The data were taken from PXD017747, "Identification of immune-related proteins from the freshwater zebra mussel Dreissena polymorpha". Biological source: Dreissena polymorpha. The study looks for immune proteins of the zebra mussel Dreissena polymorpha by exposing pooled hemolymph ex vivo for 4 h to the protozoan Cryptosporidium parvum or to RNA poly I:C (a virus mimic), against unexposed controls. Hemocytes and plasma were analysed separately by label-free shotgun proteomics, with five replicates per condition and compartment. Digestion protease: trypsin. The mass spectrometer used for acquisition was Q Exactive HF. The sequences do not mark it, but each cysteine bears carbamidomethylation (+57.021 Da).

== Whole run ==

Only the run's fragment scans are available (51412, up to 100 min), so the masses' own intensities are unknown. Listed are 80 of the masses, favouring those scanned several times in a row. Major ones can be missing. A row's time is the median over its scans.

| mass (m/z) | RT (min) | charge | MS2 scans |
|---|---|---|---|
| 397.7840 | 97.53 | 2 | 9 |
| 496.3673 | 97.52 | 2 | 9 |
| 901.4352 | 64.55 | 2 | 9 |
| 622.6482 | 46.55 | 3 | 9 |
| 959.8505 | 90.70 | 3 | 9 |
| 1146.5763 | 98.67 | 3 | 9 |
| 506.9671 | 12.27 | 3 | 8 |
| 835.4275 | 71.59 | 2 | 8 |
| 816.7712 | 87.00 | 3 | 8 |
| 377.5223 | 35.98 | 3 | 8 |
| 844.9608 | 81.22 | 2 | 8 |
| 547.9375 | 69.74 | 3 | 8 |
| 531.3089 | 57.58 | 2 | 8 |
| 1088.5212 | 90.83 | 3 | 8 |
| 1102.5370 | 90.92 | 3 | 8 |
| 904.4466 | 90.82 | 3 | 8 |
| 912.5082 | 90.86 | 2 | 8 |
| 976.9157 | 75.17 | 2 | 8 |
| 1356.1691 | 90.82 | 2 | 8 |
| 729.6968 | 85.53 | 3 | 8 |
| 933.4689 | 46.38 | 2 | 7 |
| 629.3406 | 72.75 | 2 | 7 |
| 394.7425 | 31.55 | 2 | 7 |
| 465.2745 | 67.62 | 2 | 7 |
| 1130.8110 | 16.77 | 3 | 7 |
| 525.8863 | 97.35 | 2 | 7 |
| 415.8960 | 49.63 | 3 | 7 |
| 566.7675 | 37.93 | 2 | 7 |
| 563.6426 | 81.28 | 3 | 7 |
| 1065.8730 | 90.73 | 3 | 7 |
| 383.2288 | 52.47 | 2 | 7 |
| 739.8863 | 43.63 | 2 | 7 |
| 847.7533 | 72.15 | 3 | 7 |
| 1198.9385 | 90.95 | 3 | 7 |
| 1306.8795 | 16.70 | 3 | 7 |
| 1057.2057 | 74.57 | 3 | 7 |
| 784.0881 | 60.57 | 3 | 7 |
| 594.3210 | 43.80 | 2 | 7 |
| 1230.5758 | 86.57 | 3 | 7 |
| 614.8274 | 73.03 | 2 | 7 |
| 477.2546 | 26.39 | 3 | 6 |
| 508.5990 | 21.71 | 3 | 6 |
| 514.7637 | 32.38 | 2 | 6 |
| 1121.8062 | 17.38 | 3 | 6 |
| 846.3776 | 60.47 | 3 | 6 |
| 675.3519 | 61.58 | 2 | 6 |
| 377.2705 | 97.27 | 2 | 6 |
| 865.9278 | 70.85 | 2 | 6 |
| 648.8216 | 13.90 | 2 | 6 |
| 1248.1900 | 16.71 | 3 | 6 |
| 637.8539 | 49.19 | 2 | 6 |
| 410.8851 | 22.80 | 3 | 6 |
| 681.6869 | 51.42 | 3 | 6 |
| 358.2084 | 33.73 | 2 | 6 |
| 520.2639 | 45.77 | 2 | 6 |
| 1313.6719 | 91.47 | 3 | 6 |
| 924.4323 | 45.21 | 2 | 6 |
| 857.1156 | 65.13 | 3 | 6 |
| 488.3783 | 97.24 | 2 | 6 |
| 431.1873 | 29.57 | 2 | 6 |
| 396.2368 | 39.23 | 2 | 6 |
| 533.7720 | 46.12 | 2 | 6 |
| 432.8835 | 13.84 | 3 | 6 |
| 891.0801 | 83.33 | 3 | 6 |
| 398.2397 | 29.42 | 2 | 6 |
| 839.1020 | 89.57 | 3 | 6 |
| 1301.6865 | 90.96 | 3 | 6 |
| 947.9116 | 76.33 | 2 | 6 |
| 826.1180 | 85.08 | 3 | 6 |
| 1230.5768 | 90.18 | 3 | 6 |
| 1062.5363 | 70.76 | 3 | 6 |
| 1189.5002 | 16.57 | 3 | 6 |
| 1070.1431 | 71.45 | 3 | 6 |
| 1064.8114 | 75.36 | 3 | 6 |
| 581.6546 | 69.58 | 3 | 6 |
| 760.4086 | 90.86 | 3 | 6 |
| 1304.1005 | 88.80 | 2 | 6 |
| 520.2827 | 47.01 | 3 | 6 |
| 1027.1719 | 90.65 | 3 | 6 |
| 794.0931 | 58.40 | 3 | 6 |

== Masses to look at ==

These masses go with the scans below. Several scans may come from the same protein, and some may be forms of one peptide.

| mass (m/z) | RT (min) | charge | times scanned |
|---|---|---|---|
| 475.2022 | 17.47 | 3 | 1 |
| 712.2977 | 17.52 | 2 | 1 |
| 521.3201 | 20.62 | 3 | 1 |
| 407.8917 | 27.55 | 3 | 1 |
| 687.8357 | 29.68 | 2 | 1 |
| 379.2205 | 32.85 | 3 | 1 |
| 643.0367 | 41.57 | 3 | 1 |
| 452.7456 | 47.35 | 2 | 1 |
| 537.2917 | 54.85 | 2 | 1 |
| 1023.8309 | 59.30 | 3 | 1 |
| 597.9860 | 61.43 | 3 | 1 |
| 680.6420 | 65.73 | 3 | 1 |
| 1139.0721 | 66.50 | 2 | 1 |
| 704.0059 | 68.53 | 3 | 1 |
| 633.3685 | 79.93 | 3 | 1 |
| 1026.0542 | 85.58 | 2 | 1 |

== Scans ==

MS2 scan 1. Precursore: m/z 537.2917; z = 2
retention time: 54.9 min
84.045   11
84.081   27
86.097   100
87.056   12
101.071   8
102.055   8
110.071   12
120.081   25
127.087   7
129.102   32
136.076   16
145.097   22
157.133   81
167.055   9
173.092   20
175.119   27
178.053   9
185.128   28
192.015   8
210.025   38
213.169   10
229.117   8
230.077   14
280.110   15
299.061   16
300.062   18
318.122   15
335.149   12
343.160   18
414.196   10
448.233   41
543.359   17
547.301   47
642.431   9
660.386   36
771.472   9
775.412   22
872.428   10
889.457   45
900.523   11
First choice: ALNDLVICR, probability 99%
Assigned peaks:
84.045   11 (unassigned)
84.081   27 (unassigned)
86.097   100 (immonium L/I)
87.056   12 (immonium N)
101.071   8 (unassigned)
102.055   8 (unassigned)
110.071   12 (unassigned)
120.081   25 (unassigned)
127.087   7 (unassigned)
129.102   32 (unassigned)
136.076   16 (unassigned)
145.097   22 (unassigned)
157.133   81 (a2)
167.055   9 (unassigned)
173.092   20 (unassigned)
175.119   27 (y1)
178.053   9 (unassigned)
185.128   28 (b2)
192.015   8 (unassigned)
210.025   38 (unassigned)
213.169   10 (unassigned)
229.117   8 (internal DL)
230.077   14 (internal ND)
280.110   15 (unassigned)
299.061   16 (unassigned)
300.062   18 (unassigned)
318.122   15 (y2-NH3)
335.149   12 (y2)
343.160   18 (internal LND)
414.196   10 (b4)
448.233   41 (y3)
543.359   17 (unassigned)
547.301   47 (y4)
642.431   9 (unassigned)
660.386   36 (y5)
771.472   9 (unassigned)
775.412   22 (y6)
872.428   10 (y7-NH3)
889.457   45 (y7)
900.523   11 (unassigned)

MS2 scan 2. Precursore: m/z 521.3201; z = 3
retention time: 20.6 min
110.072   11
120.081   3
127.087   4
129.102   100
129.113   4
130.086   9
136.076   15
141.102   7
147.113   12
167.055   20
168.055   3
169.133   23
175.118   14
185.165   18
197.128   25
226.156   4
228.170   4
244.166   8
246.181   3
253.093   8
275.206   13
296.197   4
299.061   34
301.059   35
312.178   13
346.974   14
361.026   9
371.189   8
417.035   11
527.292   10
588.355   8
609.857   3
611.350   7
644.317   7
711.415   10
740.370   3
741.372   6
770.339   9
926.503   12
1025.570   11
First choice: IVKPVVSQAIHDKK, probability 99%
Assigned peaks:
110.072   11 (immonium H)
120.081   3 (unassigned)
127.087   4 (unassigned)
129.102   100 (y1-H2O)
129.113   4 (unassigned)
130.086   9 (y1-NH3)
136.076   15 (unassigned)
141.102   7 (unassigned)
147.113   12 (y1)
167.055   20 (unassigned)
168.055   3 (unassigned)
169.133   23 (unassigned)
175.118   14 (unassigned)
185.165   18 (a2)
197.128   25 (unassigned)
226.156   4 (unassigned)
228.170   4 (unassigned)
244.166   8 (unassigned)
246.181   3 (unassigned)
253.093   8 (unassigned)
275.206   13 (y2)
296.197   4 (internal PVV)
299.061   34 (unassigned)
301.059   35 (unassigned)
312.178   13 (y5-NH3^2+)
346.974   14 (unassigned)
361.026   9 (unassigned)
371.189   8 (unassigned)
417.035   11 (unassigned)
527.292   10 (y4)
588.355   8 (unassigned)
609.857   3 (unassigned)
611.350   7 (y11^2+)
644.317   7 (unassigned)
711.415   10 (y6)
740.370   3 (unassigned)
741.372   6 (unassigned)
770.339   9 (unassigned)
926.503   12 (y8)
1025.570   11 (y9)

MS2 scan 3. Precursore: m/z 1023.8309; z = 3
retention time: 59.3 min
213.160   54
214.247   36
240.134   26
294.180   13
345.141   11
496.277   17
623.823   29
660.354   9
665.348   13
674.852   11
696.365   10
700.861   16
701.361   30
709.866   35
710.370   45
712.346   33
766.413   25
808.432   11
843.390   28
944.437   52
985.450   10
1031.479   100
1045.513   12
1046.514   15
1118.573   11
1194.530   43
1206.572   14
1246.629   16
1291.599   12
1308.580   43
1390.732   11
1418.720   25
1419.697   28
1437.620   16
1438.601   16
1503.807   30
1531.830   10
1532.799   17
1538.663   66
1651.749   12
First choice: LVEKAEREYQTAITENYSTMSETTFK, probability 99%
Assigned peaks:
213.160   54 (b2)
214.247   36 (unassigned)
240.134   26 (unassigned)
294.180   13 (y2)
345.141   11 (internal TEN)
496.277   17 (y4)
623.823   29 (b10^2+)
660.354   9 (unassigned)
665.348   13 (b11-H2O^2+)
674.852   11 (unassigned)
696.365   10 (unassigned)
700.861   16 (b12-H2O^2+)
701.361   30 (b12-NH3^2+)
709.866   35 (b12^2+)
710.370   45 (b12^2+ isotope)
712.346   33 (y6)
766.413   25 (b13^2+)
808.432   11 (b14-NH3^2+)
843.390   28 (y7)
944.437   52 (y8)
985.450   10 (unassigned)
1031.479   100 (y9)
1045.513   12 (unassigned)
1046.514   15 (unassigned)
1118.573   11 (b9)
1194.530   43 (y10)
1206.572   14 (unassigned)
1246.629   16 (b10)
1291.599   12 (y22-H2O^2+)
1308.580   43 (y11)
1390.732   11 (a12)
1418.720   25 (b12)
1419.697   28 (unassigned)
1437.620   16 (y12)
1438.601   16 (unassigned)
1503.807   30 (a13)
1531.830   10 (b13)
1532.799   17 (unassigned)
1538.663   66 (y13)
1651.749   12 (y14)

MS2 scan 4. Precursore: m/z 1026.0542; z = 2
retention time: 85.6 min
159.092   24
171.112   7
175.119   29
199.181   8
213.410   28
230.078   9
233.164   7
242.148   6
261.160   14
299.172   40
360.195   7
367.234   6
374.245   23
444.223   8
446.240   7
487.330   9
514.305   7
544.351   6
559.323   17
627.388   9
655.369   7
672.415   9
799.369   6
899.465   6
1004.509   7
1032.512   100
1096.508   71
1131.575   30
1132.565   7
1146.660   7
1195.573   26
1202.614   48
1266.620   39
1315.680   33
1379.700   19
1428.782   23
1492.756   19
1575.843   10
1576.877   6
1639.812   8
First choice: IGQLFLIAVPAEFTTM(+15.99)AGR, probability 98%
Assigned peaks:
159.092   24 (unassigned)
171.112   7 (b2)
175.119   29 (y1)
199.181   8 (unassigned)
213.410   28 (unassigned)
230.078   9 (unassigned)
233.164   7 (unassigned)
242.148   6 (unassigned)
261.160   14 (unassigned)
299.172   40 (b3)
360.195   7 (unassigned)
367.234   6 (unassigned)
374.245   23 (internal LFL)
444.223   8 (unassigned)
446.240   7 (internal GQLF)
487.330   9 (internal LFLI)
514.305   7 (unassigned)
544.351   6 (unassigned)
559.323   17 (b5)
627.388   9 (unassigned)
655.369   7 (b6-NH3)
672.415   9 (b6)
799.369   6 (y7)
899.465   6 (unassigned)
1004.509   7 (unassigned)
1032.512   100 (y10-CH4SO)
1096.508   71 (y10)
1131.575   30 (y11-CH4SO)
1132.565   7 (unassigned)
1146.660   7 (unassigned)
1195.573   26 (y11)
1202.614   48 (y12-CH4SO)
1266.620   39 (y12)
1315.680   33 (unassigned)
1379.700   19 (y13)
1428.782   23 (y14-CH4SO)
1492.756   19 (y14)
1575.843   10 (y15-CH4SO)
1576.877   6 (unassigned)
1639.812   8 (unassigned)

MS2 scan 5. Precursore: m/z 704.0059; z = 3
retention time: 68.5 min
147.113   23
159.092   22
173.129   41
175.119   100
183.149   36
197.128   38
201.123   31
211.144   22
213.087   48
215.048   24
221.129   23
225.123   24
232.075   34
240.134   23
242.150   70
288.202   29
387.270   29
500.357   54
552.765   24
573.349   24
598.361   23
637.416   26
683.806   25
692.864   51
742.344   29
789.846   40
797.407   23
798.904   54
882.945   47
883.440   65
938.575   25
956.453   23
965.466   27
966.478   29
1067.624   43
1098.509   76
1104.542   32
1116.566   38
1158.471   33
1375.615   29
First choice: ACNPAPDIFTFDSETLRR, probability 90%
Assigned peaks:
147.113   23 (unassigned)
159.092   22 (unassigned)
173.129   41 (unassigned)
175.119   100 (y1)
183.149   36 (unassigned)
197.128   38 (unassigned)
201.123   31 (unassigned)
211.144   22 (unassigned)
213.087   48 (unassigned)
215.048   24 (unassigned)
221.129   23 (unassigned)
225.123   24 (unassigned)
232.075   34 (b2)
240.134   23 (unassigned)
242.150   70 (unassigned)
288.202   29 (unassigned)
387.270   29 (unassigned)
500.357   54 (unassigned)
552.765   24 (unassigned)
573.349   24 (unassigned)
598.361   23 (unassigned)
637.416   26 (unassigned)
683.806   25 (unassigned)
692.864   51 (y11^2+)
742.344   29 (unassigned)
789.846   40 (unassigned)
797.407   23 (unassigned)
798.904   54 (y13^2+)
882.945   47 (y15^2+)
883.440   65 (y15^2+ isotope)
938.575   25 (unassigned)
956.453   23 (unassigned)
965.466   27 (unassigned)
966.478   29 (unassigned)
1067.624   43 (unassigned)
1098.509   76 (unassigned)
1104.542   32 (unassigned)
1116.566   38 (unassigned)
1158.471   33 (unassigned)
1375.615   29 (unassigned)

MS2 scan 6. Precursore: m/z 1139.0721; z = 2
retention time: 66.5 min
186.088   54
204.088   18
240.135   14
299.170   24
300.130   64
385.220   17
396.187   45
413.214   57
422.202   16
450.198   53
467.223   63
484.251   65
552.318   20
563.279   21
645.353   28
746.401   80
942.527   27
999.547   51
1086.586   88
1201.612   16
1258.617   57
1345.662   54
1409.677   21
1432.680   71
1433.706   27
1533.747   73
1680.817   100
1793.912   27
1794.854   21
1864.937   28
First choice: ANNLAIFTSSGDSGPVTQEQLK, probability 99%
Assigned peaks:
186.088   54 (b2)
204.088   18 (unassigned)
240.135   14 (unassigned)
299.170   24 (internal NLA)
300.130   64 (b3)
385.220   17 (a4)
396.187   45 (b4-NH3)
413.214   57 (b4)
422.202   16 (unassigned)
450.198   53 (unassigned)
467.223   63 (b5-NH3)
484.251   65 (b5)
552.318   20 (unassigned)
563.279   21 (unassigned)
645.353   28 (y5)
746.401   80 (y6)
942.527   27 (y8)
999.547   51 (y9)
1086.586   88 (y10)
1201.612   16 (y11)
1258.617   57 (y12)
1345.662   54 (y13)
1409.677   21 (unassigned)
1432.680   71 (b15)
1433.706   27 (unassigned)
1533.747   73 (y15)
1680.817   100 (y16)
1793.912   27 (y17)
1794.854   21 (unassigned)
1864.937   28 (y18)

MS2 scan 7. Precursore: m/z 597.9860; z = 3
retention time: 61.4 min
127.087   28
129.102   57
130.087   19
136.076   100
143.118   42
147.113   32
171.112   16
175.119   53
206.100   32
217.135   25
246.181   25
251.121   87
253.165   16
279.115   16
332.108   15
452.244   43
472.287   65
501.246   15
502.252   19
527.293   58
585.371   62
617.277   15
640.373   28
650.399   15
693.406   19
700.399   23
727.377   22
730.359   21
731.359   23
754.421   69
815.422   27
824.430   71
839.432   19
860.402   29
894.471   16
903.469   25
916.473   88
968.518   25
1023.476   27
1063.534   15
First choice: LRQEINVDPFQTGFK, probability 99%
Assigned peaks:
127.087   28 (b2-NH3^2+)
129.102   57 (y1-H2O)
130.087   19 (y1-NH3)
136.076   100 (unassigned)
143.118   42 (unassigned)
147.113   32 (y1)
171.112   16 (unassigned)
175.119   53 (unassigned)
206.100   32 (unassigned)
217.135   25 (unassigned)
246.181   25 (unassigned)
251.121   87 (unassigned)
253.165   16 (b2-NH3)
279.115   16 (unassigned)
332.108   15 (unassigned)
452.244   43 (unassigned)
472.287   65 (unassigned)
501.246   15 (unassigned)
502.252   19 (unassigned)
527.293   58 (b4)
585.371   62 (unassigned)
617.277   15 (unassigned)
640.373   28 (b5)
650.399   15 (unassigned)
693.406   19 (unassigned)
700.399   23 (unassigned)
727.377   22 (y6)
730.359   21 (unassigned)
731.359   23 (unassigned)
754.421   69 (b6)
815.422   27 (unassigned)
824.430   71 (y7)
839.432   19 (unassigned)
860.402   29 (unassigned)
894.471   16 (unassigned)
903.469   25 (unassigned)
916.473   88 (unassigned)
968.518   25 (b8)
1023.476   27 (unassigned)
1063.534   15 (unassigned)

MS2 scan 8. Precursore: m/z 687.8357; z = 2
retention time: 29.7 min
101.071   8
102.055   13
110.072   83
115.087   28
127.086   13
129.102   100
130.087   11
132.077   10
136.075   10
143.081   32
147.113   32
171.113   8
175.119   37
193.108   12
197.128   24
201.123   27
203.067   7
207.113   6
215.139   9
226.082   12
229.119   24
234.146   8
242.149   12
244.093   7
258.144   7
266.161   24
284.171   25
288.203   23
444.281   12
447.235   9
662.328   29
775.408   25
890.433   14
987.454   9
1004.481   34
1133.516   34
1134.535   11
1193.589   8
First choice: AAVENDLTNYHK, probability 99%
Assigned peaks:
101.071   8 (unassigned)
102.055   13 (immonium E)
110.072   83 (immonium H)
115.087   28 (a2)
127.086   13 (unassigned)
129.102   100 (y1-H2O)
130.087   11 (y1-NH3)
132.077   10 (unassigned)
136.075   10 (immonium Y)
143.081   32 (b2)
147.113   32 (y1)
171.113   8 (internal AV)
175.119   37 (unassigned)
193.108   12 (unassigned)
197.128   24 (internal LT-H2O)
201.123   27 (internal VE-CO)
203.067   7 (unassigned)
207.113   6 (unassigned)
215.139   9 (internal LT)
226.082   12 (internal EN-H2O)
229.119   24 (internal VE)
234.146   8 (unassigned)
242.149   12 (b3)
244.093   7 (internal EN)
258.144   7 (unassigned)
266.161   24 (y2-H2O)
284.171   25 (y2)
288.203   23 (unassigned)
444.281   12 (unassigned)
447.235   9 (y3)
662.328   29 (y5)
775.408   25 (y6)
890.433   14 (y7)
987.454   9 (y8-NH3)
1004.481   34 (y8)
1133.516   34 (y9)
1134.535   11 (unassigned)
1193.589   8 (unassigned)

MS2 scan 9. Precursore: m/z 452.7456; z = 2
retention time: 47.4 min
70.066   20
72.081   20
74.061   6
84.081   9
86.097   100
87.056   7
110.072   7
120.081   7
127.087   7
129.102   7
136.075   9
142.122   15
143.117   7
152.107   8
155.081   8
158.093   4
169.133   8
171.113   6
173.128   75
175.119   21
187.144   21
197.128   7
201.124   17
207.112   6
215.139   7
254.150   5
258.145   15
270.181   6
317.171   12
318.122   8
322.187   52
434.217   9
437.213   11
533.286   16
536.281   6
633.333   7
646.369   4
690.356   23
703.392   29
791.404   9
First choice: LTGPVDFR, probability 90%
Assigned peaks:
70.066   20 (immonium P)
72.081   20 (immonium V)
74.061   6 (immonium T)
84.081   9 (unassigned)
86.097   100 (immonium L/I)
87.056   7 (unassigned)
110.072   7 (unassigned)
120.081   7 (immonium F)
127.087   7 (internal GP-CO)
129.102   7 (unassigned)
136.075   9 (unassigned)
142.122   15 (unassigned)
143.117   7 (unassigned)
152.107   8 (unassigned)
155.081   8 (internal GP)
158.093   4 (y1-NH3)
169.133   8 (unassigned)
171.113   6 (unassigned)
173.128   75 (unassigned)
175.119   21 (y1)
187.144   21 (a2)
197.128   7 (b2-H2O)
201.124   17 (unassigned)
207.112   6 (unassigned)
215.139   7 (b2)
254.150   5 (b3-H2O)
258.145   15 (unassigned)
270.181   6 (unassigned)
317.171   12 (y5^2+)
318.122   8 (unassigned)
322.187   52 (y2)
434.217   9 (unassigned)
437.213   11 (y3)
533.286   16 (unassigned)
536.281   6 (y4)
633.333   7 (y5)
646.369   4 (unassigned)
690.356   23 (y6)
703.392   29 (unassigned)
791.404   9 (y7)
Apparently also in the isolation window: SLGLVVCR/2 at m/z 452.26, with 201.124 -> b2, 258.145 -> b3, 434.217 -> y3, 533.286 -> y4, 646.369 -> y5, 703.392 -> y6

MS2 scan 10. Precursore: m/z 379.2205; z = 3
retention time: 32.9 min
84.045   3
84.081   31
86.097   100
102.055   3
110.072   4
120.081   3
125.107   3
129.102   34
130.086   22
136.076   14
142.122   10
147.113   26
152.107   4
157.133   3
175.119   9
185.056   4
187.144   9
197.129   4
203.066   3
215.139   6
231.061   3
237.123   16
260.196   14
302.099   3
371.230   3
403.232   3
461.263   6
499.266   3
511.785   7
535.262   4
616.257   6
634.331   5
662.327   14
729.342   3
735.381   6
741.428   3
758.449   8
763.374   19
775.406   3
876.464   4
First choice: LTYNRVELK, probability 99%
Assigned peaks:
84.045   3 (immonium E-H2O)
84.081   31 (immonium K-NH3)
86.097   100 (immonium L/I)
102.055   3 (immonium E)
110.072   4 (unassigned)
120.081   3 (unassigned)
125.107   3 (unassigned)
129.102   34 (y1-H2O)
130.086   22 (y1-NH3)
136.076   14 (immonium Y)
142.122   10 (unassigned)
147.113   26 (y1)
152.107   4 (unassigned)
157.133   3 (unassigned)
175.119   9 (unassigned)
185.056   4 (unassigned)
187.144   9 (a2)
197.129   4 (b2-H2O)
203.066   3 (unassigned)
215.139   6 (b2)
231.061   3 (unassigned)
237.123   16 (unassigned)
260.196   14 (y2)
302.099   3 (unassigned)
371.230   3 (y3-H2O)
403.232   3 (unassigned)
461.263   6 (y7^2+)
499.266   3 (unassigned)
511.785   7 (y8^2+)
535.262   4 (internal TYNR)
616.257   6 (unassigned)
634.331   5 (unassigned)
662.327   14 (unassigned)
729.342   3 (unassigned)
735.381   6 (unassigned)
741.428   3 (y6-NH3)
758.449   8 (y6)
763.374   19 (unassigned)
775.406   3 (unassigned)
876.464   4 (b7)

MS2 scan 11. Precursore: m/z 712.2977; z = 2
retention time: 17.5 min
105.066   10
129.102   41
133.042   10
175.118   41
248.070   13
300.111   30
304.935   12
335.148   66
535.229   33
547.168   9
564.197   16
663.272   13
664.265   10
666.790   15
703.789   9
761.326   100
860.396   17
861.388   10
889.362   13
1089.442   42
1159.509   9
First choice: SCCRVPEAECR, probability 99%
Assigned peaks:
105.066   10 (unassigned)
129.102   41 (unassigned)
133.042   10 (immonium C(cam))
175.118   41 (y1)
248.070   13 (b2)
300.111   30 (unassigned)
304.935   12 (unassigned)
335.148   66 (y2)
535.229   33 (y4)
547.168   9 (b4-NH3)
564.197   16 (b4)
663.272   13 (b5)
664.265   10 (y5)
666.790   15 (unassigned)
703.789   9 (parent-NH3^2+)
761.326   100 (y6)
860.396   17 (y7)
861.388   10 (unassigned)
889.362   13 (b7)
1089.442   42 (b9)
1159.509   9 (y9-NH3)

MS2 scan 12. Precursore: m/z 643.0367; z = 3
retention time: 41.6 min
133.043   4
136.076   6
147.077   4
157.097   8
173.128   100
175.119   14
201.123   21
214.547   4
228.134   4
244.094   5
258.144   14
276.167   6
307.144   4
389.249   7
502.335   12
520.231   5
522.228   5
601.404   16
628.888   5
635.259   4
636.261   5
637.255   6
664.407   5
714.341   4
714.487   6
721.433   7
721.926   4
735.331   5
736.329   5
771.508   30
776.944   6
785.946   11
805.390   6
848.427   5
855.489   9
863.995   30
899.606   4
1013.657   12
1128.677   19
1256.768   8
First choice: TVGVENAKDNKGIVLITR, probability 99%
Assigned peaks:
133.043   4 (unassigned)
136.076   6 (unassigned)
147.077   4 (unassigned)
157.097   8 (internal VG)
173.128   100 (a2)
175.119   14 (y1)
201.123   21 (b2)
214.547   4 (unassigned)
228.134   4 (unassigned)
244.094   5 (internal EN)
258.144   14 (b3)
276.167   6 (y2)
307.144   4 (unassigned)
389.249   7 (y3)
502.335   12 (y4)
520.231   5 (unassigned)
522.228   5 (unassigned)
601.404   16 (y5)
628.888   5 (y11^2+)
635.259   4 (unassigned)
636.261   5 (unassigned)
637.255   6 (unassigned)
664.407   5 (y12^2+)
714.341   4 (unassigned)
714.487   6 (y6)
721.433   7 (y13^2+)
721.926   4 (unassigned)
735.331   5 (unassigned)
736.329   5 (unassigned)
771.508   30 (y7)
776.944   6 (y14-H2O^2+)
785.946   11 (y14^2+)
805.390   6 (unassigned)
848.427   5 (unassigned)
855.489   9 (y16-NH3^2+)
863.995   30 (y16^2+)
899.606   4 (y8)
1013.657   12 (y9)
1128.677   19 (y10)
1256.768   8 (y11)

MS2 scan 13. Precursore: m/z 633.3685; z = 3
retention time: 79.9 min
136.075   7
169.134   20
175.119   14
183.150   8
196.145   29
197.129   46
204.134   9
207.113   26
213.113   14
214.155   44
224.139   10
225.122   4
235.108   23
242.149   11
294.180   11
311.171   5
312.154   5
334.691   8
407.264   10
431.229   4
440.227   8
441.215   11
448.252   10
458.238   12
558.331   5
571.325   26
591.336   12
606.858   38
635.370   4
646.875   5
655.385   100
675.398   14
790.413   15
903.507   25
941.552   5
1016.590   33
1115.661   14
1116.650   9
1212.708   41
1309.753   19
First choice: QISFLPPVILDRAPFGK, probability 99%
Assigned peaks:
136.075   7 (unassigned)
169.134   20 (internal PV-CO)
175.119   14 (unassigned)
183.150   8 (unassigned)
196.145   29 (unassigned)
197.129   46 (internal PV)
204.134   9 (y2)
207.113   26 (internal SF-CO)
213.113   14 (unassigned)
214.155   44 (a2)
224.139   10 (b2-H2O)
225.122   4 (b2-NH3)
235.108   23 (internal SF)
242.149   11 (b2)
294.180   11 (internal PPV)
311.171   5 (b3-H2O)
312.154   5 (b3-NH3)
334.691   8 (unassigned)
407.264   10 (internal LPPV)
431.229   4 (y4-NH3)
440.227   8 (internal DRAP)
441.215   11 (unassigned)
448.252   10 (y4)
458.238   12 (b4-H2O)
558.331   5 (y10^2+)
571.325   26 (b5-H2O)
591.336   12 (unassigned)
606.858   38 (y11^2+)
635.370   4 (unassigned)
646.875   5 (y12-NH3^2+)
655.385   100 (y12^2+)
675.398   14 (y6)
790.413   15 (y7)
903.507   25 (y8)
941.552   5 (unassigned)
1016.590   33 (y9)
1115.661   14 (y10)
1116.650   9 (unassigned)
1212.708   41 (y11)
1309.753   19 (y12)

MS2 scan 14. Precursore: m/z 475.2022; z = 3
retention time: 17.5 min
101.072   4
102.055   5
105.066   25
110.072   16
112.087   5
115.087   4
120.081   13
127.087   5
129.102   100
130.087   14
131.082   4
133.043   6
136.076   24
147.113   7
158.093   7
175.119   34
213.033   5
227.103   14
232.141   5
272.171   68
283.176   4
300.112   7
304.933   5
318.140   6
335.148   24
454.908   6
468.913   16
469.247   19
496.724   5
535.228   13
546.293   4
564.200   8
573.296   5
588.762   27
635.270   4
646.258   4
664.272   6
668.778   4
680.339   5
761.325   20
Same neutral mass as scan 11, in a different charge state and at about the same time. The peaks in common include that scan's b4, y1, y2, y4, y5 and y6.
First choice: SCCRVPEAECR, probability 99%
Assigned peaks:
101.072   4 (unassigned)
102.055   5 (immonium E)
105.066   25 (unassigned)
110.072   16 (unassigned)
112.087   5 (immonium R-NH3)
115.087   4 (unassigned)
120.081   13 (unassigned)
127.087   5 (unassigned)
129.102   100 (unassigned)
130.087   14 (unassigned)
131.082   4 (unassigned)
133.043   6 (immonium C(cam))
136.076   24 (unassigned)
147.113   7 (unassigned)
158.093   7 (y1-NH3)
175.119   34 (y1)
213.033   5 (unassigned)
227.103   14 (unassigned)
232.141   5 (unassigned)
272.171   68 (unassigned)
283.176   4 (unassigned)
300.112   7 (unassigned)
304.933   5 (unassigned)
318.140   6 (unassigned)
335.148   24 (y2)
454.908   6 (unassigned)
468.913   16 (unassigned)
469.247   19 (unassigned)
496.724   5 (unassigned)
535.228   13 (y4)
546.293   4 (unassigned)
564.200   8 (b4)
573.296   5 (unassigned)
588.762   27 (y9^2+)
635.270   4 (unassigned)
646.258   4 (y5-H2O)
664.272   6 (y5)
668.778   4 (y10^2+)
680.339   5 (unassigned)
761.325   20 (y6)

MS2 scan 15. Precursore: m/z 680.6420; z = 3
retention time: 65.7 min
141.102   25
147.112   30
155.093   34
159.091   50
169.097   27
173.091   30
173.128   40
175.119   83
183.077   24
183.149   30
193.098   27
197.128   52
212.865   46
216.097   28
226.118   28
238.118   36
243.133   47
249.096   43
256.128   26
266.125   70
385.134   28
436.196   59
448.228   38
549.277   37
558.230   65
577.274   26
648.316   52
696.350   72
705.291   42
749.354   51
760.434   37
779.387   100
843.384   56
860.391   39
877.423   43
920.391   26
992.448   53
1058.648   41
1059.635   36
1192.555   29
First choice: EASDFQPASIDQTAESWR picked at isotope +2, probability 65% / EASDFQ(+0.98)PASIDQTAESWR picked at isotope +1, probability 20%
Assigned peaks (first sequence):
141.102   25 (unassigned)
147.112   30 (unassigned)
155.093   34 (unassigned)
159.091   50 (immonium W)
169.097   27 (unassigned)
173.091   30 (a2)
173.128   40 (unassigned)
175.119   83 (y1)
183.077   24 (b2-H2O)
183.149   30 (unassigned)
193.098   27 (unassigned)
197.128   52 (unassigned)
212.865   46 (unassigned)
216.097   28 (unassigned)
226.118   28 (unassigned)
238.118   36 (internal PAS-H2O)
243.133   47 (unassigned)
249.096   43 (unassigned)
256.128   26 (internal PAS)
266.125   70 (unassigned)
385.134   28 (b4-H2O)
436.196   59 (unassigned)
448.228   38 (y3)
549.277   37 (unassigned)
558.230   65 (unassigned)
577.274   26 (y4)
648.316   52 (y5)
696.350   72 (unassigned)
705.291   42 (unassigned)
749.354   51 (y6)
760.434   37 (unassigned)
779.387   100 (unassigned)
843.384   56 (unassigned)
860.391   39 (y7-NH3)
877.423   43 (y7)
920.391   26 (unassigned)
992.448   53 (y8)
1058.648   41 (unassigned)
1059.635   36 (unassigned)
1192.555   29 (y10)

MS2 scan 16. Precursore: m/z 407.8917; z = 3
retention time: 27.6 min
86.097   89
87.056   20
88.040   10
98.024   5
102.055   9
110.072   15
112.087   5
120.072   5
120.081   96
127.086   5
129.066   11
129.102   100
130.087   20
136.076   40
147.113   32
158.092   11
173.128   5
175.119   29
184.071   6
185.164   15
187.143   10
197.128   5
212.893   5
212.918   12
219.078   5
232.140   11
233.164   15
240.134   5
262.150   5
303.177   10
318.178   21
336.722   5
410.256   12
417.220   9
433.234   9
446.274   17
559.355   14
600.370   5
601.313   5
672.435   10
First choice: NNSSFILKGNK, probability 99%
Assigned peaks:
86.097   89 (immonium L/I)
87.056   20 (a1)
88.040   10 (unassigned)
98.024   5 (unassigned)
102.055   9 (unassigned)
110.072   15 (unassigned)
112.087   5 (unassigned)
120.072   5 (unassigned)
120.081   96 (immonium F)
127.086   5 (unassigned)
129.066   11 (unassigned)
129.102   100 (y1-H2O)
130.087   20 (y1-NH3)
136.076   40 (unassigned)
147.113   32 (y1)
158.092   11 (unassigned)
173.128   5 (unassigned)
175.119   29 (unassigned)
184.071   6 (unassigned)
185.164   15 (unassigned)
187.143   10 (unassigned)
197.128   5 (unassigned)
212.893   5 (unassigned)
212.918   12 (unassigned)
219.078   5 (unassigned)
232.140   11 (unassigned)
233.164   15 (unassigned)
240.134   5 (unassigned)
262.150   5 (unassigned)
303.177   10 (unassigned)
318.178   21 (y3)
336.722   5 (y6^2+)
410.256   12 (y7^2+)
417.220   9 (unassigned)
433.234   9 (unassigned)
446.274   17 (y4)
559.355   14 (y5)
600.370   5 (unassigned)
601.313   5 (unassigned)
672.435   10 (y6)

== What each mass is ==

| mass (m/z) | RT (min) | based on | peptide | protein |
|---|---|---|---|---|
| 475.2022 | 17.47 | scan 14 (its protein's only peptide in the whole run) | SCCRVPEAECR | Tetraspanin (A0A9D4DVE7) (rests on one peptide) |
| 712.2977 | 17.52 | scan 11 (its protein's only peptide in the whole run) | SCCRVPEAECR | Tetraspanin (A0A9D4DVE7) (rests on one peptide) |
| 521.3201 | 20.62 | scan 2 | IVKPVVSQAIHDKK | RHD domain-containing protein (A0A9D4L9H9) |
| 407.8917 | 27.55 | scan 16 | NNSSFILKGNK | Large ribosomal subunit protein eL28 (A0A9D4J8T0) |
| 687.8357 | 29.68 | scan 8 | AAVENDLTNYHK | F-actin-capping protein subunit alpha (A0A9D4GM09) |
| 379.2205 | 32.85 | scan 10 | LTYNRVELK | Large ribosomal subunit protein eL28 (A0A9D4J8T0) |
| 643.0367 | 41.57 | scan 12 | TVGVENAKDNKGIVLITR | Large ribosomal subunit protein eL28 (A0A9D4J8T0) |
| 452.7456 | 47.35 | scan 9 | LTGPVDFR | Neutral ceramidase (A0A9D4RM88) |
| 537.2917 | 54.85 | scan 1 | ALNDLVICR | RHD domain-containing protein (A0A9D4L9H9) |
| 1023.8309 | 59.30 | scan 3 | LVEKAEREYQTAITENYSTMSETTFK | F-actin-capping protein subunit alpha (A0A9D4GM09) |
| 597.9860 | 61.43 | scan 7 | LRQEINVDPFQTGFK | RHD domain-containing protein (A0A9D4L9H9) |
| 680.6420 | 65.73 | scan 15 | EASDFQPASIDQTAESWR picked at isotope +2 (uncertain) | F-actin-capping protein subunit alpha (A0A9D4GM09) |
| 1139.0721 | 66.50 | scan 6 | ANNLAIFTSSGDSGPVTQEQLK | RHD domain-containing protein (A0A9D4L9H9) |
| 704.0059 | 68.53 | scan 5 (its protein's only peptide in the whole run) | ACNPAPDIFTFDSETLRR | Uncharacterized protein (A0A9D4H4W1) (rests on one peptide) |
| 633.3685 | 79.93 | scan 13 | QISFLPPVILDRAPFGK | Neutral ceramidase (A0A9D4RM88) |
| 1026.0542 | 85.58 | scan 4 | IGQLFLIAVPAEFTTM(+15.99)AGR | Neutral ceramidase (A0A9D4RM88) |

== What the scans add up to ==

- Scans 1, 2, 6 and 7: 4 peptides of RHD domain-containing protein (DPMN_096311, A0A9D4L9H9). These scans cover residues 184-198, 227-249 and 362-383 of its 643 residues.
- Scans 3, 8 and 15: 3 peptides of F-actin-capping protein subunit alpha (DPMN_121042, A0A9D4GM09). These scans cover residues 101-130 and 230-255 of its 288 residues.
- Scans 4, 9 and 13: 3 peptides of Neutral ceramidase (DPMN_035704, A0A9D4RM88). These scans cover residues 343-350, 448-466 and 556-572 of its 745 residues.
- Scans 10, 12 and 16: 3 peptides of Large ribosomal subunit protein eL28 (DPMN_154082, A0A9D4J8T0). These scans cover residues 14-24, 50-67 and 77-85 of its 137 residues.